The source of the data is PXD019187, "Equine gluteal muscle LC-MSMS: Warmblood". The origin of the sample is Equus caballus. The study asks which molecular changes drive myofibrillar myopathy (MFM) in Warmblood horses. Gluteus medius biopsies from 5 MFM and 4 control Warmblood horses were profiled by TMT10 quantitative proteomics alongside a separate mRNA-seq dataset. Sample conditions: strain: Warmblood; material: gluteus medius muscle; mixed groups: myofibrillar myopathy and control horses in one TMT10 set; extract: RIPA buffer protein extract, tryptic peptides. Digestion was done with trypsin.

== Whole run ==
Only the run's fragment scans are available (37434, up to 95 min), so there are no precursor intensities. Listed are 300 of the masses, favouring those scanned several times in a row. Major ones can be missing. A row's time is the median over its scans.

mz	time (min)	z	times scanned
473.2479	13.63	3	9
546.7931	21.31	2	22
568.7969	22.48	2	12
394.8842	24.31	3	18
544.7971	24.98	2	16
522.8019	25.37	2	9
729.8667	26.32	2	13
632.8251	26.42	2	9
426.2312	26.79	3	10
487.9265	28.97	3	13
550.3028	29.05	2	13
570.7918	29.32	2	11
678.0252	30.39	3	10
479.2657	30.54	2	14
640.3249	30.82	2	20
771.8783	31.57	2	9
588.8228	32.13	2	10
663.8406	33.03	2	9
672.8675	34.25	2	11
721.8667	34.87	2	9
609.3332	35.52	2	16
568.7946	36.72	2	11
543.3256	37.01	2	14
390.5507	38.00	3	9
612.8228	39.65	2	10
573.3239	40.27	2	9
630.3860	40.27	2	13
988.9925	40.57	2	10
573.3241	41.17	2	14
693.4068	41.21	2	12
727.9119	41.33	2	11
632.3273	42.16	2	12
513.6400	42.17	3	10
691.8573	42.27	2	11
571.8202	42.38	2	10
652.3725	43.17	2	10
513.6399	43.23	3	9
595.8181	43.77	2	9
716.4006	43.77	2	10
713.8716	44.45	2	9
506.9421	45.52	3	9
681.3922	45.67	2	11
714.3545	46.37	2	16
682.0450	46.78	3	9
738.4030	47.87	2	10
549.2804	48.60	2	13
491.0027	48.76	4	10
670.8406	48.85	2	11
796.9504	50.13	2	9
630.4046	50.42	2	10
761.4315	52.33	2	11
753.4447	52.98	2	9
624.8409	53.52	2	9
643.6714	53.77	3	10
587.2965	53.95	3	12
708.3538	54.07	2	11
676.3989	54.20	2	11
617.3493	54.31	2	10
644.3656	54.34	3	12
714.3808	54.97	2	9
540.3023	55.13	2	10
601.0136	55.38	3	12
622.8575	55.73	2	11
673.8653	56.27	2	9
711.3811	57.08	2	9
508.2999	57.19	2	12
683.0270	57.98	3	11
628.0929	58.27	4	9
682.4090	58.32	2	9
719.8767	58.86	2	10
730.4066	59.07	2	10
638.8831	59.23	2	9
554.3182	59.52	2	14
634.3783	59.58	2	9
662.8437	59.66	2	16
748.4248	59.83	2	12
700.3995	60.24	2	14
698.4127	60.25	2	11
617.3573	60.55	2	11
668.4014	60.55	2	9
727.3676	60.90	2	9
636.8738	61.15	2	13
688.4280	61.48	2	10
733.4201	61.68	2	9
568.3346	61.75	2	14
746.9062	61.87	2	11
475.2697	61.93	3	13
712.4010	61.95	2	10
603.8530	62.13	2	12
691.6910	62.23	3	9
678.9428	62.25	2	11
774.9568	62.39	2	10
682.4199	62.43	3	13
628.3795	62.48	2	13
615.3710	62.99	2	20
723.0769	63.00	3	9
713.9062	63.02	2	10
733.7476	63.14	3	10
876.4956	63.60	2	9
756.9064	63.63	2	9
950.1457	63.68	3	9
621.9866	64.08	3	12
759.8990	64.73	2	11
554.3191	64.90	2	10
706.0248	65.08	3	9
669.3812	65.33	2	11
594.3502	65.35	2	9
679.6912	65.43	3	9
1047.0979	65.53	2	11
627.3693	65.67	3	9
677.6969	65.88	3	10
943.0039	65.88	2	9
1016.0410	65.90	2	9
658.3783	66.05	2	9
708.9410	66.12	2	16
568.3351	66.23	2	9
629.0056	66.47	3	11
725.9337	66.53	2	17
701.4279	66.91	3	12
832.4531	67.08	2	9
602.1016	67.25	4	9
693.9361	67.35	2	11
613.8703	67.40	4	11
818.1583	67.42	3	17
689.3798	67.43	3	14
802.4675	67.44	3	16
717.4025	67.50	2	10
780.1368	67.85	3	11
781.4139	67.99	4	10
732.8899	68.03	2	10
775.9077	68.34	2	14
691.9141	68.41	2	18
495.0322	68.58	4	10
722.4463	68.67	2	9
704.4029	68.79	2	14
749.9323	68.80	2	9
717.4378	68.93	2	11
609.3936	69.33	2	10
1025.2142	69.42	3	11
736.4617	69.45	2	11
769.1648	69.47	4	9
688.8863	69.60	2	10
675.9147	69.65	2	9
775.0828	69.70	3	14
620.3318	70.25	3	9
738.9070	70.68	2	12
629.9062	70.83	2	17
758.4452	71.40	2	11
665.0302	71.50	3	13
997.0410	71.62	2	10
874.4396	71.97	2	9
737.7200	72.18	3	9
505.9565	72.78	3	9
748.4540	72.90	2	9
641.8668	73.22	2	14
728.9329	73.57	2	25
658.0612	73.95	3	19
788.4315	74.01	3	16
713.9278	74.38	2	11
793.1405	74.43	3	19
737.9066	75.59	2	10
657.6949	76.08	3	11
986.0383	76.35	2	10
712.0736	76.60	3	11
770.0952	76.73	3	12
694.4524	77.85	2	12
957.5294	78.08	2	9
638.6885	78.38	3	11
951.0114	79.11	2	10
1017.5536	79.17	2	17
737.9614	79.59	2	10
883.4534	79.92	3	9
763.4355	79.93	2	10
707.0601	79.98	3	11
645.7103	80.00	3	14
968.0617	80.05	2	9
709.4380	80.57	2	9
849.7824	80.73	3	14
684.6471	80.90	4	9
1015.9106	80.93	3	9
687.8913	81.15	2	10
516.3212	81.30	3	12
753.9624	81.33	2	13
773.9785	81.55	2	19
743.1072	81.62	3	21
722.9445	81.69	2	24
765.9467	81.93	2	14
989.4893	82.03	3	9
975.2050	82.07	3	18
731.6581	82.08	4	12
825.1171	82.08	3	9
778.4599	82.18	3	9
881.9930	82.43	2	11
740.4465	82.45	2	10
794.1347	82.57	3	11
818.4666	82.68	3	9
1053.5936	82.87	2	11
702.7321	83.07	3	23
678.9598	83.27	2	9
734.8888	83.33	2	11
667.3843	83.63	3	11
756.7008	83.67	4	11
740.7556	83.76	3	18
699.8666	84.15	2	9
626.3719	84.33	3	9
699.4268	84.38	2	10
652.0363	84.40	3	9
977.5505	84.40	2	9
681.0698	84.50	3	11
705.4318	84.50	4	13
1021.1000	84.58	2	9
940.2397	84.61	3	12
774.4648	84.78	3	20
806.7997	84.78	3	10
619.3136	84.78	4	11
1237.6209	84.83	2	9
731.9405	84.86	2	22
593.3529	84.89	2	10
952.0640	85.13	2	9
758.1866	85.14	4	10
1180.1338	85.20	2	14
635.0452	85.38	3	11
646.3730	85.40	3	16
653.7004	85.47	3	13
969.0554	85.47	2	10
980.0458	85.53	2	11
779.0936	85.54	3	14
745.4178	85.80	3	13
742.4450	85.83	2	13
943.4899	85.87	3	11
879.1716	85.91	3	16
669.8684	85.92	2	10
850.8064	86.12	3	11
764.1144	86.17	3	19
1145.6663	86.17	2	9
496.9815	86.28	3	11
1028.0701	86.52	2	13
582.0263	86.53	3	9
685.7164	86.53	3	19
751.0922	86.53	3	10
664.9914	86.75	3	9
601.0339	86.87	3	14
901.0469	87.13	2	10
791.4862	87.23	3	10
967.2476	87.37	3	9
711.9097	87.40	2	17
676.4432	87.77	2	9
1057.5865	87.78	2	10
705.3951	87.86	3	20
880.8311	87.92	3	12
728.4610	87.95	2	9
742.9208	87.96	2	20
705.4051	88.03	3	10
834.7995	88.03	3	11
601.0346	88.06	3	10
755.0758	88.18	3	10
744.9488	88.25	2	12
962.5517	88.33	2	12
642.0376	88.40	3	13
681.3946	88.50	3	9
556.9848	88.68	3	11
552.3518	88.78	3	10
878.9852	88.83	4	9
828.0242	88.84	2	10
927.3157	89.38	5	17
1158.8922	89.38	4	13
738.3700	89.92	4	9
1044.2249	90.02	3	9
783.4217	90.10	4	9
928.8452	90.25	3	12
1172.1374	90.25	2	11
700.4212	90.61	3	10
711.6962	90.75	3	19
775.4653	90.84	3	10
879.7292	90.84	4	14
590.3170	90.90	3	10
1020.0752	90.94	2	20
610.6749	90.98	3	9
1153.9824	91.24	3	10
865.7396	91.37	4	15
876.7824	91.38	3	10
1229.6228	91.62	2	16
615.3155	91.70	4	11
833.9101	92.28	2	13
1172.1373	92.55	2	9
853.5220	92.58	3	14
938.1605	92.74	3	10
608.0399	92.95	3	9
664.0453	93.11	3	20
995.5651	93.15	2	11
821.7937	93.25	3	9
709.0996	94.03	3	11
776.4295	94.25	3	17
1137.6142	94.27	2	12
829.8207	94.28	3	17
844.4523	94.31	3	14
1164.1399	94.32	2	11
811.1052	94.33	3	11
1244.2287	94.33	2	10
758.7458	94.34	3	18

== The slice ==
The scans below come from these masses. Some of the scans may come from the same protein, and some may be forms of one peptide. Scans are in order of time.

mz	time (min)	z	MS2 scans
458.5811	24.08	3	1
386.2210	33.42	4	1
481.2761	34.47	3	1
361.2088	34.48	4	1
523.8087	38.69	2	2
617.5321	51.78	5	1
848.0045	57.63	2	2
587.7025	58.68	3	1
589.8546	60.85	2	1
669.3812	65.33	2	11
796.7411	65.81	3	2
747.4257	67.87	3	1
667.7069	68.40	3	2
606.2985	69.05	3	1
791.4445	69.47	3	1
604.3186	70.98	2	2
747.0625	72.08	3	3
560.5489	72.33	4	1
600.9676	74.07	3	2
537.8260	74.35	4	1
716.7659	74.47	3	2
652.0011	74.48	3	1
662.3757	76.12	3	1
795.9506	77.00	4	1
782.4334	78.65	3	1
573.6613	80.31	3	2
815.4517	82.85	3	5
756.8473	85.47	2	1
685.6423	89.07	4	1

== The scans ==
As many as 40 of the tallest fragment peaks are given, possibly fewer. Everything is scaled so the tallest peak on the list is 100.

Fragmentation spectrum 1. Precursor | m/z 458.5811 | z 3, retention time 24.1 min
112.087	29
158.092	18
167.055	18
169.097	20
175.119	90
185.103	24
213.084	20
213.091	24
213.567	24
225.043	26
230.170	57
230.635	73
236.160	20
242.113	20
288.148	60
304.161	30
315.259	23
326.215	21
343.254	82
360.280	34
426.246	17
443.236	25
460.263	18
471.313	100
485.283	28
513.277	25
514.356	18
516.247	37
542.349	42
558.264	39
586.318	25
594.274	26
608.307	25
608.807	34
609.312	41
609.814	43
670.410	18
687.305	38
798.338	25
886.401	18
Candidate peptides:
1) (tmt)-IQAQEDRER [confident]
From: Mitochondria-associated granulocyte macrophage CSF-signaling molecule (PAM16, F7BKR4)
Fragment ions: 175.119 is y1 +R; 304.161 is y2 +E; 460.263 is y3 +R; 230.635 is y3^2; 288.148 is y4^2 +D; 516.247 is y8^2; 343.254 is b1 +(tmt)-I; 471.313 is b2 +Q; 542.349 is b3 +A; 670.410 is b4 +Q; 158.092 is y1-17; 443.236 is y3-17; 558.264 is y4-17; 687.305 is y5-17; 886.401 is y7-17; 315.259 is a1; 514.356 is a3; 112.087 is imm(R-17); 230.170 is tag ion

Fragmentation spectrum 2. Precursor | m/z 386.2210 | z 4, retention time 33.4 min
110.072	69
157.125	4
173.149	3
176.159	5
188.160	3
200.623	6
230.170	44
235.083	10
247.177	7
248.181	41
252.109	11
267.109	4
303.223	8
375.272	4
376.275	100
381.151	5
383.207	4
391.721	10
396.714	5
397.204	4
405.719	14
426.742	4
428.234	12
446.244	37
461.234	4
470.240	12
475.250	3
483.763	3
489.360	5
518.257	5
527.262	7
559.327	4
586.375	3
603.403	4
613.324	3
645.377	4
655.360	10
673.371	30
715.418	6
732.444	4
Candidate peptides:
1) (tmt)-TDLNHENLK(tmt) [confident]
From: Creatine kinase M-type (CKM, F7BR99)
Fragment ions: 376.275 is y1 +K(tmt); 489.360 is y2 +L; 603.403 is y3 +N; 732.444 is y4 +E; 446.244 is b2 +(tmt)-TD; 559.327 is b3 +L; 673.371 is b4 +N; 405.719 is b5^2 +H; 470.240 is b6^2 +E; 527.262 is b7^2 +N; 586.375 is y3-17; 715.418 is y4-17; 426.742 is y5-17^2; 483.763 is y6-17^2; 428.234 is b2-18; 655.360 is b4-18; 396.714 is b5-18^2; 397.204 is b5-17^2; 461.234 is b6-18^2; 518.257 is b7-18^2; 303.223 is a1; 645.377 is a4; 252.109 is int(NH); 267.109 is int(HE); 381.151 is int(NHE); 110.072 is imm(H); 230.170 is tag ion

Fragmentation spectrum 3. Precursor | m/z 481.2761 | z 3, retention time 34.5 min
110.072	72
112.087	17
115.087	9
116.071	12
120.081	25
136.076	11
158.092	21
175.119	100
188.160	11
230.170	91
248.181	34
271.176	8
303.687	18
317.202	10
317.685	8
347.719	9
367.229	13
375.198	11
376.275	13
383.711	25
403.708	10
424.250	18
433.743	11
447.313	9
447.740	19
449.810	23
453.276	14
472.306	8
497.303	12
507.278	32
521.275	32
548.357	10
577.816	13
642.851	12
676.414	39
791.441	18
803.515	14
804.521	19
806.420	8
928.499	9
Candidate peptides:
1) (tmt)-QRHDGAFLIR [confident]
From: Growth factor receptor-bound protein 2 (GRB2, A0A5F5PPE4)
Fragment ions: 175.119 is y1 +R; 548.357 is y4 +FLI; 676.414 is y6 +GA; 791.441 is y7 +D; 928.499 is y8 +H; 383.711 is b4^2; 447.740 is b6^2 +GA; 521.275 is b7^2 +F; 577.816 is b8^2 +L; 158.092 is y1-17; 271.176 is y2-17; 497.303 is b2-17; 317.685 is b3-17^2; 375.198 is b4-17^2; 403.708 is b5-17^2; 110.072 is imm(H); 112.087 is imm(R-17); 120.081 is imm(F); 230.170 is tag ion

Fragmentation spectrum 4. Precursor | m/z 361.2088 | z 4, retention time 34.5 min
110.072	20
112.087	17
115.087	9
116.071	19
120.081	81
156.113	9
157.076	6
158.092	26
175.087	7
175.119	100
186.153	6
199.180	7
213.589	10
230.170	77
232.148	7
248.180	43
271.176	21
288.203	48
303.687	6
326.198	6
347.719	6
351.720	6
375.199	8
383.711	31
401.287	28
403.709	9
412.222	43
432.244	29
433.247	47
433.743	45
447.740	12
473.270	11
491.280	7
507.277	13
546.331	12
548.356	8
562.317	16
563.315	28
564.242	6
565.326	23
The same neutral mass as scan 3, in a different charge state and at about the same time. Recurring here: scan 3's b4^2, b6^2, y1 and y4.
Candidate peptides:
1) (tmt)-QRHDGAFLIR [confident]
From: Growth factor receptor-bound protein 2 (GRB2, A0A5F5PPE4)
Fragment ions: 175.119 is y1 +R; 288.203 is y2 +I; 401.287 is y3 +L; 548.356 is y4 +F; 326.198 is b3^2 +(tmt)-QRH; 383.711 is b4^2 +D; 412.222 is b5^2 +G; 447.740 is b6^2 +A; 158.092 is y1-17; 271.176 is y2-17; 375.199 is b4-17^2; 403.709 is b5-17^2; 110.072 is imm(H); 112.087 is imm(R-17); 120.081 is imm(F); 230.170 is tag ion

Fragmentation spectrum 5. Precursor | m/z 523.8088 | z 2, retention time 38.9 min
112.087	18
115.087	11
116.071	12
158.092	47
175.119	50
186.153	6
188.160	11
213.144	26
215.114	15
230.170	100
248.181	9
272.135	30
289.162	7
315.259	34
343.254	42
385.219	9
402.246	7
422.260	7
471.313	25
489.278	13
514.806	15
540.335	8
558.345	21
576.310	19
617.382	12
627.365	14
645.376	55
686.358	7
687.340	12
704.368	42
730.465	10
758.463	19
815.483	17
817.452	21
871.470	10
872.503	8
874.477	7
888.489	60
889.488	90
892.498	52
Candidate peptides:
1) (tmt)-IQSSLGGR [confident]
From: Long-chain-fatty-acid--CoA ligase (ACSL1, A0A9L0S9A9)
Fragment ions: 175.119 is y1 +R; 289.162 is y3 +GG; 402.246 is y4 +L; 489.278 is y5 +S; 576.310 is y6 +S; 704.368 is y7 +Q; 343.254 is b1 +(tmt)-I; 471.313 is b2 +Q; 558.345 is b3 +S; 645.376 is b4 +S; 758.463 is b5 +L; 815.483 is b6 +G; 872.503 is b7 +G; 158.092 is y1-17; 215.114 is y2-17; 272.135 is y3-17; 385.219 is y4-17; 686.358 is y7-18; 687.340 is y7-17; 540.335 is b3-18; 627.365 is b4-18; 315.259 is a1; 617.382 is a4; 730.465 is a5; 514.806 is precursor-18^2; 112.087 is imm(R-17); 230.170 is tag ion

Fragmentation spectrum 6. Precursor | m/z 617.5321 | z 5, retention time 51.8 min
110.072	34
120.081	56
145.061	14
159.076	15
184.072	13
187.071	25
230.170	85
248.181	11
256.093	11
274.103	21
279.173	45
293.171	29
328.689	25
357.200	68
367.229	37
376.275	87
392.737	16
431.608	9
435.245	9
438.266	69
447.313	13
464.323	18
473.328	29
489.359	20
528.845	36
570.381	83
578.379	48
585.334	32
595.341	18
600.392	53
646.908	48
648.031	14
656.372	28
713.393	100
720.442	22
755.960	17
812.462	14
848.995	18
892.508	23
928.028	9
Candidate peptides:
1) (tmt)-HAFAGVGSGESASGEAFHVEK(tmt)PPK(tmt) [confident]
From: Alpha-2-HS-glycoprotein (AHSG, A0A5F5Q0V8)
Fragment ions: 376.275 is y1 +K(tmt); 473.328 is y2 +P; 570.381 is y3 +P; 464.323 is y4^2 +K(tmt); 528.845 is y5^2 +E; 578.379 is y6^2 +V; 646.908 is y7^2 +H; 431.608 is y7^3; 720.442 is y8^2 +F; 755.960 is y9^2 +A; 848.995 is y11^2 +GE; 892.508 is y12^2 +S; 595.341 is y12^3; 928.028 is y13^2 +A; 648.031 is y14^3 +S; 367.229 is b1 +(tmt)-H; 438.266 is b2 +A; 585.334 is b3 +F; 293.171 is b3^2; 656.372 is b4 +A; 328.689 is b4^2; 713.393 is b5 +G; 357.200 is b5^2; 812.462 is b6 +V; 435.245 is b7^2 +G; 145.061 is int(GS); 159.076 is int(SA); 187.071 is int(GE); 256.093 is int(SGE-18); 274.103 is int(SGE); 110.072 is imm(H); 120.081 is imm(F); 230.170 is tag ion

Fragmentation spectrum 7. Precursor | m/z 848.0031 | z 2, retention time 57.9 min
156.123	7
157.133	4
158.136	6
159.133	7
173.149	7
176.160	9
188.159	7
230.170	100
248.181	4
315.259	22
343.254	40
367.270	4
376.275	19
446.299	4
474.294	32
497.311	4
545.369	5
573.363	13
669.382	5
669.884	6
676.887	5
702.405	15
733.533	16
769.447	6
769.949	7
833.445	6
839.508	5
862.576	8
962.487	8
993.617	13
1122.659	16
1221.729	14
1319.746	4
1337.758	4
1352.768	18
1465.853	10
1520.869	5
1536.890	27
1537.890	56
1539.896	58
Candidate peptides:
1) (tmt)-LMVEMEK(tmt)K(tmt) [confident]
From: Creatine kinase M-type (CKM, F7BR99)
Fragment ions: 376.275 is y1 +K(tmt); 733.533 is y2 +K(tmt); 862.576 is y3 +E; 993.617 is y4 +M; 497.311 is y4^2; 1122.659 is y5 +E; 1221.729 is y6 +V; 1352.768 is y7 +M; 676.887 is y7^2; 343.254 is b1 +(tmt)-L; 474.294 is b2 +M; 573.363 is b3 +V; 702.405 is b4 +E; 833.445 is b5 +M; 962.487 is b6 +E; 1319.746 is b7 +K(tmt); 315.259 is a1; 446.299 is a2; 545.369 is a3; 230.170 is tag ion

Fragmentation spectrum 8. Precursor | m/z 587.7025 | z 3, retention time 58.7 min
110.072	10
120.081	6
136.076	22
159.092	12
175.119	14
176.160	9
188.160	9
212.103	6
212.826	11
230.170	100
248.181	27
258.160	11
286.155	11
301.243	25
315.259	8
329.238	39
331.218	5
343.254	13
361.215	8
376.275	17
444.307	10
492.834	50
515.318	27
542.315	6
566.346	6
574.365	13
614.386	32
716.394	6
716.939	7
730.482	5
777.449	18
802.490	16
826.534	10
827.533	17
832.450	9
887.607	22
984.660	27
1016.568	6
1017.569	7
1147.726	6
Candidate peptides:
1) (tmt)-VWVYPPGK(tmt)K(tmt) [confident]
From: Hemopexin (HPX, F6X1I8)
Fragment ions: 376.275 is y1 +K(tmt); 887.607 is y4 +PGK(tmt); 444.307 is y4^2; 984.660 is y5 +P; 492.834 is y5^2; 1147.726 is y6 +Y; 574.365 is y6^2; 716.939 is y8^2 +WV; 329.238 is b1 +(tmt)-V; 515.318 is b2 +W; 614.386 is b3 +V; 777.449 is b4 +Y; 301.243 is a1; 258.160 is int(WV-28); 286.155 is int(WV); 136.076 is imm(Y); 159.092 is imm(W); 230.170 is tag ion

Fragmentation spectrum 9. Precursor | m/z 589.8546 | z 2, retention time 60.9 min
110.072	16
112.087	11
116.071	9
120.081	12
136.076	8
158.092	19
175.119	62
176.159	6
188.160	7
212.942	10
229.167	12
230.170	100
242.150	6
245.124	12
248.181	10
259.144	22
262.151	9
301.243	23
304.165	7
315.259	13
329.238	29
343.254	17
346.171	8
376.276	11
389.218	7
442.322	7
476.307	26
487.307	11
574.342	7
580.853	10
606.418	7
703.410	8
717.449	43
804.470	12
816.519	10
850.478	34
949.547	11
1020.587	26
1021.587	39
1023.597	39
Candidate peptides:
1) (tmt)-VFLQVTSR [confident]
From: Tubulin-specific chaperone C (TBCC, A0A9L0SNS5)
Fragment ions: 175.119 is y1 +R; 262.151 is y2 +S; 703.410 is y6; 850.478 is y7 +F; 329.238 is b1 +(tmt)-V; 476.307 is b2 +F; 717.449 is b4 +LQ; 816.519 is b5 +V; 158.092 is y1-17; 245.124 is y2-17; 346.171 is y3-17; 301.243 is a1; 580.853 is precursor-18^2; 242.150 is int(LQ); 389.218 is int(FLQ); 112.087 is imm(R-17); 120.081 is imm(F); 230.170 is tag ion

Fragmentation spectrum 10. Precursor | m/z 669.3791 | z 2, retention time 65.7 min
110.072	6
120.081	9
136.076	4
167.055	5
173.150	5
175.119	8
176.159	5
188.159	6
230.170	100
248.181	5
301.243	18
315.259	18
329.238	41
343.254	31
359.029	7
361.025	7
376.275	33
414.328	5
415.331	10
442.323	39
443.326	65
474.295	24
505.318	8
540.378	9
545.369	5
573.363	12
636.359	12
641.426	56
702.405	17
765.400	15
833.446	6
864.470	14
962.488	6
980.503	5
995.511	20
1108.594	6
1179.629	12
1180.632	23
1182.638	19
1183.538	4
Relative to scan 7, this peptide measures about 357.25 Da lighter. Shared peaks include scan 7's b1, b2, b3, b4, b5, b6 and y1. Shifted by that mass: that scan's y3 to 505.318 (y2 here), y4 to 636.359 (y3 here), y5 to 765.400 (y4 here), y6 to 864.470 (y5 here), y7 to 995.511 (y6 here).
Candidate peptides:
1) (tmt)-LMVEMEK(tmt) [confident]
From: Creatine kinase M-type (CKM, F7BR99)
Fragment ions: 376.275 is y1 +K(tmt); 505.318 is y2 +E; 636.359 is y3 +M; 765.400 is y4 +E; 864.470 is y5 +V; 995.511 is y6 +M; 343.254 is b1 +(tmt)-L; 474.295 is b2 +M; 573.363 is b3 +V; 702.405 is b4 +E; 833.446 is b5 +M; 962.488 is b6 +E; 315.259 is a1; 545.369 is a3; 230.170 is tag ion

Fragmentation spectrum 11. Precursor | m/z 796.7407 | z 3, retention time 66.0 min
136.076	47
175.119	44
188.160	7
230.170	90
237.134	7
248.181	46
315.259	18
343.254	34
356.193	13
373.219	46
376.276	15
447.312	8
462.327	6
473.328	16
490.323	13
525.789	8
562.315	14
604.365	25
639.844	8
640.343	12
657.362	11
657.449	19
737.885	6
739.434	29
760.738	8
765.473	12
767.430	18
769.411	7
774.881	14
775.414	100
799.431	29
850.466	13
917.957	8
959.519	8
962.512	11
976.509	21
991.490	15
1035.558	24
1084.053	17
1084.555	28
Candidate peptides:
1) (tmt)-LFNYM(ox)YSTAPRPSLEPTR [confident]
From: Protein-serine/threonine kinase (PDK3, A0A9L0RJ45)
Fragment ions: 175.119 is y1 +R; 373.219 is y3 +PT; 799.431 is y7; 562.315 is y10^2 +APR; 737.885 is y13^2 +YST; 343.254 is b1 +(tmt)-L; 490.323 is b2 +F; 604.365 is b3 +N; 767.430 is b4 +Y; 356.193 is y3-17; 1035.558 is y9-17; 850.466 is b5-64; 315.259 is a1; 462.327 is a2; 739.434 is a4; 775.414 is precursor-64^3; 136.076 is imm(Y); 230.170 is tag ion

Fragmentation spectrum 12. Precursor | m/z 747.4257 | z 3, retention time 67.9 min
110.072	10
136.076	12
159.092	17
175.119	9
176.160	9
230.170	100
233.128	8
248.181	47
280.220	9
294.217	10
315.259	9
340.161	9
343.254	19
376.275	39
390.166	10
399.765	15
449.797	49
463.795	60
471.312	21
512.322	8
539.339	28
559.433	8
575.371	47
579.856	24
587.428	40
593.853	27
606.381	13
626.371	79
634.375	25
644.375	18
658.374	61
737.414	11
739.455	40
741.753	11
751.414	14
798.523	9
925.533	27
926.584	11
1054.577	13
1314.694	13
Candidate peptides:
1) (tmt)-K(tmt)PNQPYEWLSYK(tmt) [confident]
From: Long-chain-fatty-acid--CoA ligase (ACSL1, A0A9L0S9A9)
Fragment ions: 376.275 is y1 +K(tmt); 539.339 is y2 +Y; 626.371 is y3 +S; 739.455 is y4 +L; 925.533 is y5 +W; 1054.577 is y6 +E; 1314.694 is y8 +PY; 587.428 is b1 +(tmt)-K(tmt); 294.217 is b1^2; 798.523 is b3 +PN; 399.765 is b3^2; 926.584 is b4 +Q; 463.795 is b4^2; 512.322 is b5^2 +P; 593.853 is b6^2 +Y; 658.374 is b7^2 +E; 751.414 is b8^2 +W; 559.433 is a1; 741.753 is precursor-17^3; 340.161 is int(PNQ); 390.166 is int(PYE); 136.076 is imm(Y); 159.092 is imm(W); 230.170 is tag ion

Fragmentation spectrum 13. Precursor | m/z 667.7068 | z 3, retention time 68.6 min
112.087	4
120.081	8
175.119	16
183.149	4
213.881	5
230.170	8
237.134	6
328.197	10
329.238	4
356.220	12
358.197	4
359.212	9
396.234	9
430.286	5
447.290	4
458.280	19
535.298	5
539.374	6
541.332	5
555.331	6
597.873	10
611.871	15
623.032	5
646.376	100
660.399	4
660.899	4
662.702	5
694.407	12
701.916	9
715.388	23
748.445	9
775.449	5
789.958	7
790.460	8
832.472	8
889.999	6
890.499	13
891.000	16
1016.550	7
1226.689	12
Candidate peptides:
1) (tmt)-EVPRPLSTLPM(ox)FNVR [confident]
From: Sarcoglycan alpha (SGCA, F6ZS51)
Fragment ions: 175.119 is y1 +R; 535.298 is y4 +FNV; 359.212 is b1 +(tmt)-E; 458.280 is b2 +V; 555.331 is b3 +P; 356.220 is b4^2 +R; 611.871 is b9^2; 660.399 is b10^2 +P; 1016.550 is y9-64; 1226.689 is y11-64; 715.388 is y12-17^2; 694.407 is b4-17; 396.234 is b5-17^2; 430.286 is a2; 646.376 is precursor-64^3; 112.087 is imm(R-17); 120.081 is imm(F); 230.170 is tag ion; 660.899 is b10^2 M+1

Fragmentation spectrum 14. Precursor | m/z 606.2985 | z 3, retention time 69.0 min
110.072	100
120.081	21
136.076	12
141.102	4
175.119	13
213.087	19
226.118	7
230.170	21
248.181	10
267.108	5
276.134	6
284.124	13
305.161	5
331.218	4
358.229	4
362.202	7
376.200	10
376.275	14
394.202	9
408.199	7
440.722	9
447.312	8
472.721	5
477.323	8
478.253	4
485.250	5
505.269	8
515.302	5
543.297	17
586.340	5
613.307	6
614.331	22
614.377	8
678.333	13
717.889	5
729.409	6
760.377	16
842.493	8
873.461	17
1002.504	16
Candidate peptides:
1) (tmt)-TM(ox)EAHELFQYFR [confident]
From: Long-chain-fatty-acid--CoA ligase (ACSL1, A0A9L0S9A9)
Fragment ions: 175.119 is y1 +R; 485.250 is y3 +YF; 613.307 is y4 +Q; 760.377 is y5 +F; 873.461 is y6 +L; 1002.504 is y7 +E; 331.218 is b1 +(tmt)-T; 478.253 is b2 +M(ox); 678.333 is b4 +EA; 408.199 is b5^2 +H; 472.721 is b6^2 +E; 305.161 is y2-17; 543.297 is b3-64; 614.331 is b4-64; 267.108 is int(HE); 276.134 is int(FQ); 110.072 is imm(H); 120.081 is imm(F); 136.076 is imm(Y); 230.170 is tag ion

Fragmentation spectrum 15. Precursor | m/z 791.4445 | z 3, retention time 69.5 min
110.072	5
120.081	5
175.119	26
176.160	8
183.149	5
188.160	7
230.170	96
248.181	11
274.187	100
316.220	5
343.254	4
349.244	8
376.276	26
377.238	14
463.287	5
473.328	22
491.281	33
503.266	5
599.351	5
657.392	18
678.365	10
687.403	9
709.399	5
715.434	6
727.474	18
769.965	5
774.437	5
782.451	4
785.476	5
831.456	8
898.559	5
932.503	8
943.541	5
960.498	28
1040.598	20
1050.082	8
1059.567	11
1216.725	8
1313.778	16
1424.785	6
Candidate peptides:
1) (tmt)-FNPVSGEVPPK(tmt)YPLDVR [confident]
From: Hemopexin (HPX, F6X1I8)
Fragment ions: 175.119 is y1 +R; 274.187 is y2 +V; 599.351 is y5 +PLD; 1216.725 is y8 +PK(tmt)Y; 1313.778 is y9 +P; 657.392 is y9^2; 377.238 is b1 +(tmt)-F; 491.281 is b2 +N; 687.403 is b4 +PV; 774.437 is b5 +S; 831.456 is b6 +G; 960.498 is b7 +E; 1059.567 is b8 +V; 1050.082 is b15^2; 349.244 is a1; 463.287 is a2; 932.503 is a7; 715.434 is int(PPK(tmt)Y); 943.541 is int(PK(tmt)YPLD); 120.081 is imm(F); 230.170 is tag ion

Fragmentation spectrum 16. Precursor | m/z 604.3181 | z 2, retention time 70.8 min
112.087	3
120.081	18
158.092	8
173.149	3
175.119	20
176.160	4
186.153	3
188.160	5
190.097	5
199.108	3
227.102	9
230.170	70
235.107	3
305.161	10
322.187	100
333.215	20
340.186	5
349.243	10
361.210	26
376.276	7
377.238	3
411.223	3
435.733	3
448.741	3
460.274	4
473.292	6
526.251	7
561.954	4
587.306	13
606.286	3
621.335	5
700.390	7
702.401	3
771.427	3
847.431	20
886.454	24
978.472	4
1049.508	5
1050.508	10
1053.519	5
Candidate peptides:
1) (tmt)-MPELADFR [confident]
From: Long-chain-fatty-acid--CoA ligase (ACSL1, A0A9L0S9A9)
Fragment ions: 175.119 is y1 +R; 322.187 is y2 +F; 621.335 is y5 +LAD; 847.431 is y7 +PE; 361.210 is b1 +(tmt)-M; 587.306 is b3 +PE; 700.390 is b4 +L; 771.427 is b5 +A; 886.454 is b6 +D; 158.092 is y1-17; 305.161 is y2-17; 333.215 is a1; 199.108 is int(PE-28); 227.102 is int(PE); 340.186 is int(PEL); 411.223 is int(PELA); 526.251 is int(PELAD); 112.087 is imm(R-17); 120.081 is imm(F); 230.170 is tag ion

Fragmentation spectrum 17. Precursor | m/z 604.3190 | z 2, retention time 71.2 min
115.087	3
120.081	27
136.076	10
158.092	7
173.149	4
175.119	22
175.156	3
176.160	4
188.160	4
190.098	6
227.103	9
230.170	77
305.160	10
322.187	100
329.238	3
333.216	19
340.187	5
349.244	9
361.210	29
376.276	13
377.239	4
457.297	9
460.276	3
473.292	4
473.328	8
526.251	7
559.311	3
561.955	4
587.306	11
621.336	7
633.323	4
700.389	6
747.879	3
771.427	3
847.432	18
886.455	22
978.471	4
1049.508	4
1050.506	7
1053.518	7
Same precursor as scan 16 and at about the same time. Recurring here: that scan's b3, b4, b5, b6, y1, y2, y5 and y7.
Candidate peptides:
1) (tmt)-MPELADFR [confident]
From: Long-chain-fatty-acid--CoA ligase (ACSL1, A0A9L0S9A9)
Fragment ions: 175.119 is y1 +R; 322.187 is y2 +F; 621.336 is y5 +LAD; 847.432 is y7 +PE; 361.210 is b1 +(tmt)-M; 587.306 is b3 +PE; 700.389 is b4 +L; 771.427 is b5 +A; 886.455 is b6 +D; 158.092 is y1-17; 305.160 is y2-17; 333.216 is a1; 559.311 is a3; 227.103 is int(PE); 340.187 is int(PEL); 526.251 is int(PELAD); 120.081 is imm(F); 230.170 is tag ion

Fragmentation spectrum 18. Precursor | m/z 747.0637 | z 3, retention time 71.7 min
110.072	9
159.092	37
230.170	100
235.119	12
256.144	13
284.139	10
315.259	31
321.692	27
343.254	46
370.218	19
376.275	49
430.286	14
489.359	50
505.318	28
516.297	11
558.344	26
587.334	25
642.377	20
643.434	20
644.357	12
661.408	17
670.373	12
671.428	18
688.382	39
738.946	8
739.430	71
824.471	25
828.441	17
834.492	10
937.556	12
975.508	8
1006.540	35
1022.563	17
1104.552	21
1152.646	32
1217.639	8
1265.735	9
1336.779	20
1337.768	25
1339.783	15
Candidate peptides:
1) (tmt)-SGAAATWTELPWPHEK(tmt) [confident]
From: Hemopexin (HPX, F6X1I8)
Fragment ions: 376.275 is y1 +K(tmt); 505.318 is y2 +E; 642.377 is y3 +H; 321.692 is y3^2; 739.430 is y4 +P; 370.218 is y4^2; 1022.563 is y6 +PW; 516.297 is b4; 587.334 is b5 +A; 688.382 is b6 +T; 975.508 is b8 +WT; 1104.552 is b9 +E; 1217.639 is b10 +L; 670.373 is b6-18; 235.119 is int(PH); 256.144 is int(PW-28); 284.139 is int(PW); 110.072 is imm(H); 159.092 is imm(W); 230.170 is tag ion
Apparently also in the isolation window: (tmt)-ISQLYGDLK(tmt), 2+, precursor 747.94. Ions: 430.286 is b2; 489.359 is y2; 558.344 is b3; 661.408 is y4; 671.428 is b4; 824.471 is y5; 834.492 is b5; 937.556 is y6; 1006.540 is b7; 1152.646 is y8

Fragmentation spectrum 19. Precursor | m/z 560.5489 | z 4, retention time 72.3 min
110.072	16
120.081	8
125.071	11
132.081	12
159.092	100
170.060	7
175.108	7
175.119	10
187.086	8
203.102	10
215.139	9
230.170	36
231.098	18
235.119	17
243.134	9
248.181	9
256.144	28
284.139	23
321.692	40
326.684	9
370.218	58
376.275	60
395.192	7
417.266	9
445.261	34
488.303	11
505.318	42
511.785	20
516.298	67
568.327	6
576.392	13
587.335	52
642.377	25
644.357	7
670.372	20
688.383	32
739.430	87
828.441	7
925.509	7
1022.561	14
The same neutral mass as scan 18, at another charge. The peaks in common include scan 18's b6, y1, y2, y3, y3^2, y4, y4^2 and y6.
Candidate peptides:
1) (tmt)-SGAAATWTELPWPHEK(tmt) [confident]
From: Hemopexin (HPX, F6X1I8)
Fragment ions: 376.275 is y1 +K(tmt); 505.318 is y2 +E; 642.377 is y3 +H; 321.692 is y3^2; 739.430 is y4 +P; 370.218 is y4^2; 925.509 is y5 +W; 1022.561 is y6 +P; 511.785 is y6^2; 568.327 is y7^2 +L; 445.261 is b3 +(tmt)-SGA; 516.298 is b4 +A; 587.335 is b5 +A; 688.383 is b6 +T; 670.372 is b6-18; 417.266 is a3; 488.303 is a4; 203.102 is int(TE-28); 215.139 is int(EL-28); 231.098 is int(TE); 235.119 is int(PH); 243.134 is int(EL); 256.144 is int(PW-28); 284.139 is int(PW); 110.072 is imm(H); 159.092 is imm(W); 230.170 is tag ion

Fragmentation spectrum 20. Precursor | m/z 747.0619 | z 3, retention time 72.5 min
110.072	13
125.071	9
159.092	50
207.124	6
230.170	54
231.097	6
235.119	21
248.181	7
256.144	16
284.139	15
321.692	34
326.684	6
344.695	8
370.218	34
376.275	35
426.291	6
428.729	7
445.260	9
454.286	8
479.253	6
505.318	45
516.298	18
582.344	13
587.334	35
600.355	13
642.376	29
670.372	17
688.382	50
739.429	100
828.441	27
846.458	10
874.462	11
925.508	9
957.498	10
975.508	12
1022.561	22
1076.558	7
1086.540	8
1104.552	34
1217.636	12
Same neutral mass as scan 19, in a different charge state and at about the same time. Shared peaks include scan 19's y1, y2, y3, y3^2, y4, y4^2, y5 and y6.
Candidate peptides:
1) (tmt)-SGAAATWTELPWPHEK(tmt) [confident]
From: Hemopexin (HPX, F6X1I8)
Fragment ions: 376.275 is y1 +K(tmt); 505.318 is y2 +E; 642.376 is y3 +H; 321.692 is y3^2; 739.429 is y4 +P; 370.218 is y4^2; 925.508 is y5 +W; 1022.561 is y6 +P; 445.260 is b3 +(tmt)-SGA; 516.298 is b4 +A; 587.334 is b5 +A; 688.382 is b6 +T; 874.462 is b7 +W; 975.508 is b8 +T; 1104.552 is b9 +E; 1217.636 is b10 +L; 670.372 is b6-18; 957.498 is b8-18; 1086.540 is b9-18; 846.458 is a7; 1076.558 is a9; 207.124 is int(PH-28); 231.097 is int(TE); 235.119 is int(PH); 256.144 is int(PW-28); 284.139 is int(PW); 110.072 is imm(H); 159.092 is imm(W); 230.170 is tag ion

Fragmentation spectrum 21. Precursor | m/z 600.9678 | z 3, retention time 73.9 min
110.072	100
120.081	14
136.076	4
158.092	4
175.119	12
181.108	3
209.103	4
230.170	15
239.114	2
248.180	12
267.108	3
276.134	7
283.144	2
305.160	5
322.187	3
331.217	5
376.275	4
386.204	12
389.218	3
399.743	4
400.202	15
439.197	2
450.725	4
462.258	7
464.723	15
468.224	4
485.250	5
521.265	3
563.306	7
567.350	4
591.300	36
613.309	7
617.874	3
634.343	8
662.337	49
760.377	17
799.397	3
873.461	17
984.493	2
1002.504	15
Compared with scan 14, the neutral mass is about 15.99 Da lighter. The peaks in common include that scan's b1, y1, y3, y4, y5, y6 and y7. Shifted by that mass, divided by the ion's charge: scan 14's b2 to 462.258, b4 to 662.337, b5^2 to 400.202, b6^2 to 464.723.
Candidate peptides:
1) (tmt)-TMEAHELFQYFR [confident]
From: Long-chain-fatty-acid--CoA ligase (ACSL1, A0A9L0S9A9)
Fragment ions: 175.119 is y1 +R; 322.187 is y2 +F; 485.250 is y3 +Y; 613.309 is y4 +Q; 760.377 is y5 +F; 873.461 is y6 +L; 1002.504 is y7 +E; 331.217 is b1 +(tmt)-T; 462.258 is b2 +M; 591.300 is b3 +E; 662.337 is b4 +A; 799.397 is b5 +H; 400.202 is b5^2; 464.723 is b6^2 +E; 521.265 is b7^2 +L; 158.092 is y1-17; 305.160 is y2-17; 468.224 is y3-17; 984.493 is y7-18; 563.306 is a3; 634.343 is a4; 181.108 is int(AH-28); 209.103 is int(AH); 239.114 is int(HE-28); 267.108 is int(HE); 276.134 is int(FQ); 389.218 is int(LFQ); 439.197 is int(FQY); 110.072 is imm(H); 120.081 is imm(F); 136.076 is imm(Y); 230.170 is tag ion

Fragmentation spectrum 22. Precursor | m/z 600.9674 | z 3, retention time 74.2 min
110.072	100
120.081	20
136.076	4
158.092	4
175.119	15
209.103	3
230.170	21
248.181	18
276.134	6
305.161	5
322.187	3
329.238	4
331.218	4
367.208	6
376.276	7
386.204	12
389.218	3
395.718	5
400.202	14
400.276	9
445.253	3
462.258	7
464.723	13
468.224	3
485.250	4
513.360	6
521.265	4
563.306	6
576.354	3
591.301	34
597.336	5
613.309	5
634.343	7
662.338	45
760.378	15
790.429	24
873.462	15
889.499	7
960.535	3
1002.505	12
The same precursor as scan 21 and at about the same time. Shared peaks include that scan's b7^2, y1, y2, y3, y4, y5, y6 and y7.
Candidate peptides:
1) (tmt)-TMEAHELFQYFR [confident]
From: Long-chain-fatty-acid--CoA ligase (ACSL1, A0A9L0S9A9)
Fragment ions: 175.119 is y1 +R; 322.187 is y2 +F; 485.250 is y3 +Y; 613.309 is y4 +Q; 760.378 is y5 +F; 873.462 is y6 +L; 1002.505 is y7 +E; 331.218 is b1 +(tmt)-T; 462.258 is b2 +M; 591.301 is b3 +E; 662.338 is b4 +A; 400.202 is b5^2 +H; 464.723 is b6^2 +E; 521.265 is b7^2 +L; 158.092 is y1-17; 305.161 is y2-17; 468.224 is y3-17; 563.306 is a3; 634.343 is a4; 209.103 is int(AH); 276.134 is int(FQ); 389.218 is int(LFQ); 110.072 is imm(H); 120.081 is imm(F); 136.076 is imm(Y); 230.170 is tag ion

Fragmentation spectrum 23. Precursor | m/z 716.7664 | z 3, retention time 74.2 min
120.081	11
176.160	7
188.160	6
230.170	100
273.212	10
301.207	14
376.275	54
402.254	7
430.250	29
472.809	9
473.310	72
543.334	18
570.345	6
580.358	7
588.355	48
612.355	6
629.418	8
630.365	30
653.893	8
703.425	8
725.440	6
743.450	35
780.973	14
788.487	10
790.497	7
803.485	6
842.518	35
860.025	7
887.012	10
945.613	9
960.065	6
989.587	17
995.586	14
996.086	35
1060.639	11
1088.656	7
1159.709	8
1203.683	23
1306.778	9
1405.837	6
Candidate peptides:
1) (tmt)-AELSLVFVDK(tmt)PDK(tmt) [confident]
From: Long-chain-fatty-acid--CoA ligase (ACSL1, A0A9L0S9A9)
Fragment ions: 376.275 is y1 +K(tmt); 588.355 is y3 +PD; 945.613 is y4 +K(tmt); 473.310 is y4^2; 1060.639 is y5 +D; 1159.709 is y6 +V; 580.358 is y6^2; 1306.778 is y7 +F; 653.893 is y7^2; 1405.837 is y8 +V; 703.425 is y8^2; 803.485 is y10^2 +SL; 860.025 is y11^2 +L; 301.207 is b1 +(tmt)-A; 430.250 is b2 +E; 543.334 is b3 +L; 630.365 is b4 +S; 743.450 is b5 +L; 842.518 is b6 +V; 989.587 is b7 +F; 1088.656 is b8 +V; 1203.683 is b9 +D; 780.973 is b10^2 +K(tmt); 887.012 is b12^2 +PD; 570.345 is y3-18; 612.355 is b4-18; 725.440 is b5-18; 273.212 is a1; 402.254 is a2; 120.081 is imm(F); 230.170 is tag ion

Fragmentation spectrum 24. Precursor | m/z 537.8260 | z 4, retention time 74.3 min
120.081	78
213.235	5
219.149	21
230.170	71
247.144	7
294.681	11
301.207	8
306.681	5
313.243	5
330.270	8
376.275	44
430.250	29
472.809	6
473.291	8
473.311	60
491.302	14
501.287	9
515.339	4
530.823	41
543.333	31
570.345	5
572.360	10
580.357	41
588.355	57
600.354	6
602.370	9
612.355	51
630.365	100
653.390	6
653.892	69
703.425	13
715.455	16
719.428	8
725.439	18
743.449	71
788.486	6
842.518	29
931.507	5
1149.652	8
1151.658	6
The same neutral mass as scan 23, at another charge and at about the same time. The peaks in common include scan 23's b5, b6, y1, y3, y4^2, y6^2, y7^2 and y8^2.
Candidate peptides:
1) (tmt)-AELSLVFVDK(tmt)PDK(tmt) [confident]
From: Long-chain-fatty-acid--CoA ligase (ACSL1, A0A9L0S9A9)
Fragment ions: 376.275 is y1 +K(tmt); 491.302 is y2 +D; 588.355 is y3 +P; 294.681 is y3^2; 473.311 is y4^2 +K(tmt); 530.823 is y5^2 +D; 580.357 is y6^2 +V; 653.892 is y7^2 +F; 703.425 is y8^2 +V; 301.207 is b1 +(tmt)-A; 430.250 is b2 +E; 543.333 is b3 +L; 630.365 is b4 +S; 743.449 is b5 +L; 842.518 is b6 +V; 473.291 is y2-18; 570.345 is y3-18; 612.355 is b4-18; 725.439 is b5-18; 515.339 is a3; 602.370 is a4; 715.455 is a5; 219.149 is int(VF-28); 247.144 is int(VF); 572.360 is int(VDK(tmt)); 719.428 is int(FVDK(tmt)); 120.081 is imm(F); 230.170 is tag ion

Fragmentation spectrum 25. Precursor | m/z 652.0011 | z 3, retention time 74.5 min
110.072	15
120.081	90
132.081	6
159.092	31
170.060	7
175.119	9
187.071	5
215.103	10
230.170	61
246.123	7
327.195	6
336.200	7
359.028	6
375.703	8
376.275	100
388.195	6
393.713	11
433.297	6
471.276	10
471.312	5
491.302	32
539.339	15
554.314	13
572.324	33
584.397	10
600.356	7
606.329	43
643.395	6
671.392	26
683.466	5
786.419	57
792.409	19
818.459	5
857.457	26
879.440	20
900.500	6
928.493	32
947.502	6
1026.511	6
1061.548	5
Candidate peptides:
1) (tmt)-GPSTVDAAFSWDDK(tmt) [confident]
From: Hemopexin (HPX, F6X1I8)
Fragment ions: 376.275 is y1 +K(tmt); 491.302 is y2 +D; 606.329 is y3 +D; 792.409 is y4 +W; 879.440 is y5 +S; 1026.511 is y6 +F; 471.276 is b3 +(tmt)-GPS; 572.324 is b4 +T; 671.392 is b5 +V; 786.419 is b6 +D; 857.457 is b7 +A; 928.493 is b8 +A; 388.195 is y4-17^2; 554.314 is b4-18; 643.395 is a5; 900.500 is a8; 187.071 is int(DA); 215.103 is int(VD); 120.081 is imm(F); 159.092 is imm(W); 230.170 is tag ion

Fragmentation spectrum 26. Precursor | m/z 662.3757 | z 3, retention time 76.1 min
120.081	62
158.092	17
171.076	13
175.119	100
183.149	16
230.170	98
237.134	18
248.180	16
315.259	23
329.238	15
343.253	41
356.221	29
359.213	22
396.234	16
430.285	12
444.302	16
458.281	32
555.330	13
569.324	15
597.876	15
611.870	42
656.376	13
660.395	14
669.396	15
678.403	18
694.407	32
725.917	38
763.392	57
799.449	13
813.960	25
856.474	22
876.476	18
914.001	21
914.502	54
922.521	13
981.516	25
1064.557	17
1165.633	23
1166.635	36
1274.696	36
Compared with scan 13, this peptide measures about 15.99 Da lighter. The peaks in common include that scan's b1, b2, b3, b4^2, b9^2, b10^2 and y1.
Candidate peptides:
1) (tmt)-EVPRPLSTLPMFNVR [confident]
From: Sarcoglycan alpha (SGCA, F6ZS51)
Fragment ions: 175.119 is y1 +R; 763.392 is y6; 876.476 is y7 +L; 1064.557 is y9 +ST; 1274.696 is y11 +PL; 813.960 is y14^2 +VPR; 359.213 is b1 +(tmt)-E; 458.281 is b2 +V; 555.330 is b3 +P; 356.221 is b4^2 +R; 611.870 is b9^2; 660.395 is b10^2 +P; 725.917 is b11^2 +M; 799.449 is b12^2 +F; 856.474 is b13^2 +N; 158.092 is y1-17; 694.407 is b4-17; 396.234 is b5-17^2; 430.285 is a2; 656.376 is precursor-18^3; 120.081 is imm(F); 230.170 is tag ion

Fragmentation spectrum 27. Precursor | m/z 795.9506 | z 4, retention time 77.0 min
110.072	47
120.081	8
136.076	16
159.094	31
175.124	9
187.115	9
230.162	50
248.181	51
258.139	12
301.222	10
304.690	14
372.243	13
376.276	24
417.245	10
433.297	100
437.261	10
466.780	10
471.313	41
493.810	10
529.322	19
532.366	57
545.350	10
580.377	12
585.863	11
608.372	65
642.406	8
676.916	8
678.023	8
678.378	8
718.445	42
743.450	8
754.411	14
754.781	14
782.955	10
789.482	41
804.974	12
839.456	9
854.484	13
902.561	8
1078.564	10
Candidate peptides:
1) (tmt)-AAVHPPALAILSHTPDGATQTIAWVGK(tmt) [confident]
From: Aminopeptidase like 1 (NPEPL1, A0A3Q2I8G2)
Fragment ions: 376.276 is y1 +K(tmt); 433.297 is y2 +G; 532.366 is y3 +V; 718.445 is y4 +W; 789.482 is y5 +A; 902.561 is y6 +I; 678.378 is y24^4; 372.243 is b2 +(tmt)-AA; 471.313 is b3 +V; 608.372 is b4 +H; 304.690 is b4^2; 437.261 is b7^2 +PPA; 529.322 is b9^2 +LA; 585.863 is b10^2 +I; 642.406 is b11^2 +L; 804.974 is b14^2 +SHT; 676.916 is b12-18^2; 580.377 is a4; 110.072 is imm(H); 159.094 is imm(W)

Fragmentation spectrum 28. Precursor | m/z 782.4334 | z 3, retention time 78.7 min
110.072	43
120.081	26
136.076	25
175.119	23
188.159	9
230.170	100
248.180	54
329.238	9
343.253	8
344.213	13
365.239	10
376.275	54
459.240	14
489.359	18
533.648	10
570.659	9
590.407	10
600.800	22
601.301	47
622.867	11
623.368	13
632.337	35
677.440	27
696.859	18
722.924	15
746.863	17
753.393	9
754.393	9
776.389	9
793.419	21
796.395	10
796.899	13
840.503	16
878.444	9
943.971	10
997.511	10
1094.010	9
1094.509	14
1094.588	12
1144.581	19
Candidate peptides:
1) (tmt)-NYFRPQIDELYSTIK(tmt) [confident]
From: Long-chain-fatty-acid--CoA ligase (ACSL1, A0A9L0S9A9)
Fragment ions: 376.275 is y1 +K(tmt); 489.359 is y2 +I; 590.407 is y3 +T; 677.440 is y4 +S; 840.503 is y5 +Y; 344.213 is b1 +(tmt)-N; 632.337 is b8^2; 696.859 is b9^2 +E; 878.444 is b12^2 +LYS; 793.419 is b4-17; 120.081 is imm(F); 136.076 is imm(Y); 230.170 is tag ion

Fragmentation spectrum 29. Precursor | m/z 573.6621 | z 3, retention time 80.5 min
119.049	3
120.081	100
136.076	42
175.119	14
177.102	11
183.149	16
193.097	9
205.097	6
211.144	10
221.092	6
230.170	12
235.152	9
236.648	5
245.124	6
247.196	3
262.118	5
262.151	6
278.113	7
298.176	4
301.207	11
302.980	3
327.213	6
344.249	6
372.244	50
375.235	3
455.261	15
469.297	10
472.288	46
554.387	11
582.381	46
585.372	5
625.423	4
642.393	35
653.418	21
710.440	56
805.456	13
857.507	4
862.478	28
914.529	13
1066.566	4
Candidate peptides:
1) (tmt)-AAPLAGFGYGLPISR [confident]
From: Protein-serine/threonine kinase (PDK3, A0A9L0RJ45)
Fragment ions: 175.119 is y1 +R; 262.151 is y2 +S; 375.235 is y3 +I; 472.288 is y4 +P; 236.648 is y4^2; 585.372 is y5 +L; 642.393 is y6 +G; 805.456 is y7 +Y; 862.478 is y8 +G; 1066.566 is y10 +GF; 301.207 is b1 +(tmt)-A; 372.244 is b2 +A; 469.297 is b3 +P; 582.381 is b4 +L; 653.418 is b5 +A; 710.440 is b6 +G; 857.507 is b7 +F; 914.529 is b8 +G; 245.124 is y2-17; 455.261 is y4-17; 344.249 is a2; 554.387 is a4; 625.423 is a5; 177.102 is int(GF-28); 183.149 is int(PL-28); 193.097 is int(GY-28); 205.097 is int(GF); 211.144 is int(PL); 221.092 is int(GY); 262.118 is int(GFG); 278.113 is int(GYG); 298.176 is int(PIS); 120.081 is imm(F); 136.076 is imm(Y); 230.170 is tag ion

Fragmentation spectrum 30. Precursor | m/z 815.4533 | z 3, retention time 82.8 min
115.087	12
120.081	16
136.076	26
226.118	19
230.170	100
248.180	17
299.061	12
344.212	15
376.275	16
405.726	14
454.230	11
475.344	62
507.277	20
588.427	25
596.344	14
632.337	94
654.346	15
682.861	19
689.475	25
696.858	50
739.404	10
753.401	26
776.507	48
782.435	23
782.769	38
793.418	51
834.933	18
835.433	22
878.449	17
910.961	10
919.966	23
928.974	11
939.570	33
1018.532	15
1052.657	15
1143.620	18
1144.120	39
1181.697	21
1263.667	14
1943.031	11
Compared with scan 28, this peptide measures about 99.06 Da heavier. The peaks in common include that scan's b1, b8^2, b9^2 and b12^2. Moved by the same mass: scan 28's y1 to 475.344 (y2 here), y2 to 588.427 (y3 here), y3 to 689.475 (y4 here), y4 to 776.507 (y5 here), y5 to 939.570 (y6 here).
Candidate peptides:
1) (tmt)-NYFRPQIDELYSTIK(tmt)V [confident]
From: Long-chain-fatty-acid--CoA ligase (ACSL1, A0A9L0S9A9)
Fragment ions: 475.344 is y2 +K(tmt)V; 588.427 is y3 +I; 689.475 is y4 +T; 776.507 is y5 +S; 939.570 is y6 +Y; 1052.657 is y7 +L; 1181.697 is y8 +E; 344.212 is b1 +(tmt)-N; 507.277 is b2 +Y; 654.346 is b3 +F; 405.726 is b4^2 +R; 1263.667 is b8; 632.337 is b8^2; 696.858 is b9^2 +E; 753.401 is b10^2 +L; 834.933 is b11^2 +Y; 878.449 is b12^2 +S; 928.974 is b13^2 +T; 793.418 is b4-17; 1018.532 is b6-17; 919.966 is b13-18^2; 226.118 is int(PQ); 454.230 is int(PQID); 120.081 is imm(F); 136.076 is imm(Y); 230.170 is tag ion; 835.433 is b11^2 M+1

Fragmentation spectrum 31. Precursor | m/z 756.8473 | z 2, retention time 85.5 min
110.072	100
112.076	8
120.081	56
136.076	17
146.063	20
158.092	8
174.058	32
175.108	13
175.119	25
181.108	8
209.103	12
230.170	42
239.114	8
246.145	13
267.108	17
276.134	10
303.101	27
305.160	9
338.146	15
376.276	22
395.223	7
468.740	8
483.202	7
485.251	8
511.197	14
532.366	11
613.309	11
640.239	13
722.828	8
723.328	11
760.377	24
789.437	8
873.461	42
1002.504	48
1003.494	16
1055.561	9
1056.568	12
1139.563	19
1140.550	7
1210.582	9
Against scan 22, the neutral mass is about 288.20 Da lighter. The peaks in common include that scan's y1, y3, y4, y5, y6 and y7. Moved by the same mass: scan 22's b2 to 174.058 (b1 here), b3 to 303.101 (b2 here).
Candidate peptides:
1) (ac)-MEAHELFQYFR [confident]
From: Long-chain-fatty-acid--CoA ligase (ACSL1, A0A9L0S9A9)
Fragment ions: 175.119 is y1 +R; 485.251 is y3 +YF; 613.309 is y4 +Q; 760.377 is y5 +F; 873.461 is y6 +L; 1002.504 is y7 +E; 1139.563 is y8 +H; 174.058 is b1 +(ac)-M; 303.101 is b2 +E; 511.197 is b4 +AH; 640.239 is b5 +E; 158.092 is y1-17; 305.160 is y2-17; 146.063 is a1; 483.202 is a4; 181.108 is int(AH-28); 209.103 is int(AH); 239.114 is int(HE-28); 267.108 is int(HE); 276.134 is int(FQ); 338.146 is int(EAH); 110.072 is imm(H); 120.081 is imm(F); 136.076 is imm(Y); 1003.494 is y7 M+1; 1140.550 is y8 M+1

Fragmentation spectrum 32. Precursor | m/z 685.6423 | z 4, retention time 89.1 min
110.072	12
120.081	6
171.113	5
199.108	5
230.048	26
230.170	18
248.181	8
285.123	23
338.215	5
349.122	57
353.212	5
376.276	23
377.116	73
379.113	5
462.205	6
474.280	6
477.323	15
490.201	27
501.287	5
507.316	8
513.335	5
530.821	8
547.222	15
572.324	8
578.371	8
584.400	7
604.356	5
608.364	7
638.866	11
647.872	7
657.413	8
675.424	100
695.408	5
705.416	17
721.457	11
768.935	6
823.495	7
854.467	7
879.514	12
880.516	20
Candidate peptides:
1) (tmt)-GIALHPELFSIENGLLTPTMK(tmt) [confident]
From: Long-chain-fatty-acid--CoA ligase (ACSL1, A0A9L0S9A9)
Fragment ions: 376.276 is y1 +K(tmt); 507.316 is y2 +M; 608.364 is y3 +T; 705.416 is y4 +P; 353.212 is y4^2; 584.400 is b4; 721.457 is b5 +H; 474.280 is b7^2 +PE; 530.821 is b8^2 +L; 604.356 is b9^2 +F; 647.872 is b10^2 +S; 768.935 is b12^2 +IE; 854.467 is b14^2 +NG; 638.866 is b10-18^2; 695.408 is b11-18^2; 110.072 is imm(H); 120.081 is imm(F); 230.170 is tag ion

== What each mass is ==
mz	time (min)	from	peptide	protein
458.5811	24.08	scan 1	(tmt)-IQAQEDRER	PAM16
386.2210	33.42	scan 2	(tmt)-TDLNHENLK(tmt)	CKM
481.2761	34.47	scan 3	(tmt)-QRHDGAFLIR	GRB2
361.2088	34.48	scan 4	(tmt)-QRHDGAFLIR	GRB2
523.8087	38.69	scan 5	(tmt)-IQSSLGGR	ACSL1
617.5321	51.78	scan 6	(tmt)-HAFAGVGSGESASGEAFHVEK(tmt)PPK(tmt)	AHSG
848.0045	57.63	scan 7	(tmt)-LMVEMEK(tmt)K(tmt)	CKM
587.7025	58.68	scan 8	(tmt)-VWVYPPGK(tmt)K(tmt)	HPX
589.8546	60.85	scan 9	(tmt)-VFLQVTSR	TBCC
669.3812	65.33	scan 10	(tmt)-LMVEMEK(tmt)	CKM
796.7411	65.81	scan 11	(tmt)-LFNYM(ox)YSTAPRPSLEPTR	PDK3
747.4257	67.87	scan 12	(tmt)-K(tmt)PNQPYEWLSYK(tmt)	ACSL1
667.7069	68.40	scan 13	(tmt)-EVPRPLSTLPM(ox)FNVR	SGCA
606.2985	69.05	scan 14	(tmt)-TM(ox)EAHELFQYFR	ACSL1
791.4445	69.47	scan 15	(tmt)-FNPVSGEVPPK(tmt)YPLDVR	HPX
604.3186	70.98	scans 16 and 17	(tmt)-MPELADFR	ACSL1
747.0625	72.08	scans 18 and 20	(tmt)-SGAAATWTELPWPHEK(tmt)	HPX
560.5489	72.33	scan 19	(tmt)-SGAAATWTELPWPHEK(tmt)	HPX
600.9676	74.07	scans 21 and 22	(tmt)-TMEAHELFQYFR	ACSL1
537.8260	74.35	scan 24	(tmt)-AELSLVFVDK(tmt)PDK(tmt)	ACSL1
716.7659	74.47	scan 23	(tmt)-AELSLVFVDK(tmt)PDK(tmt)	ACSL1
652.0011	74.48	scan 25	(tmt)-GPSTVDAAFSWDDK(tmt)	HPX
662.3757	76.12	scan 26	(tmt)-EVPRPLSTLPMFNVR	SGCA
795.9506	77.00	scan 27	(tmt)-AAVHPPALAILSHTPDGATQTIAWVGK(tmt)	NPEPL1
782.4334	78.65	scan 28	(tmt)-NYFRPQIDELYSTIK(tmt)	ACSL1
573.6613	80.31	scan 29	(tmt)-AAPLAGFGYGLPISR	PDK3
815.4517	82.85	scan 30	(tmt)-NYFRPQIDELYSTIK(tmt)V	ACSL1
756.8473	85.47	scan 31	(ac)-MEAHELFQYFR	ACSL1
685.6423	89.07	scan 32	(tmt)-GIALHPELFSIENGLLTPTMK(tmt)	ACSL1

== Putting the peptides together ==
- Scans 2, 7 and 10: 3 peptides of Creatine kinase M-type (CKM, F7BR99). These scans cover residues 108-116 and 359-366 of its 381 residues.
- Scans 5, 12, 14, 16, 17, 21, 22, 23, 24, 28, 30, 31 and 32: 9 peptides of Long-chain-fatty-acid--CoA ligase (ACSL1, A0A9L0S9A9). These scans cover residues 42-61, 155-166, 235-247, 462-469, 697-717 and 725-740 of its 740 residues.
- Scans 8, 15, 18, 19, 20 and 25: 4 peptides of Hemopexin (HPX, F6X1I8). These scans cover residues 118-126, 211-227, 304-317 and 387-402 of its 462 residues.
- Scans 11 and 29: 2 peptides of Protein-serine/threonine kinase (PDK3, A0A9L0RJ45). These scans cover residues 300-332 of its 406 residues.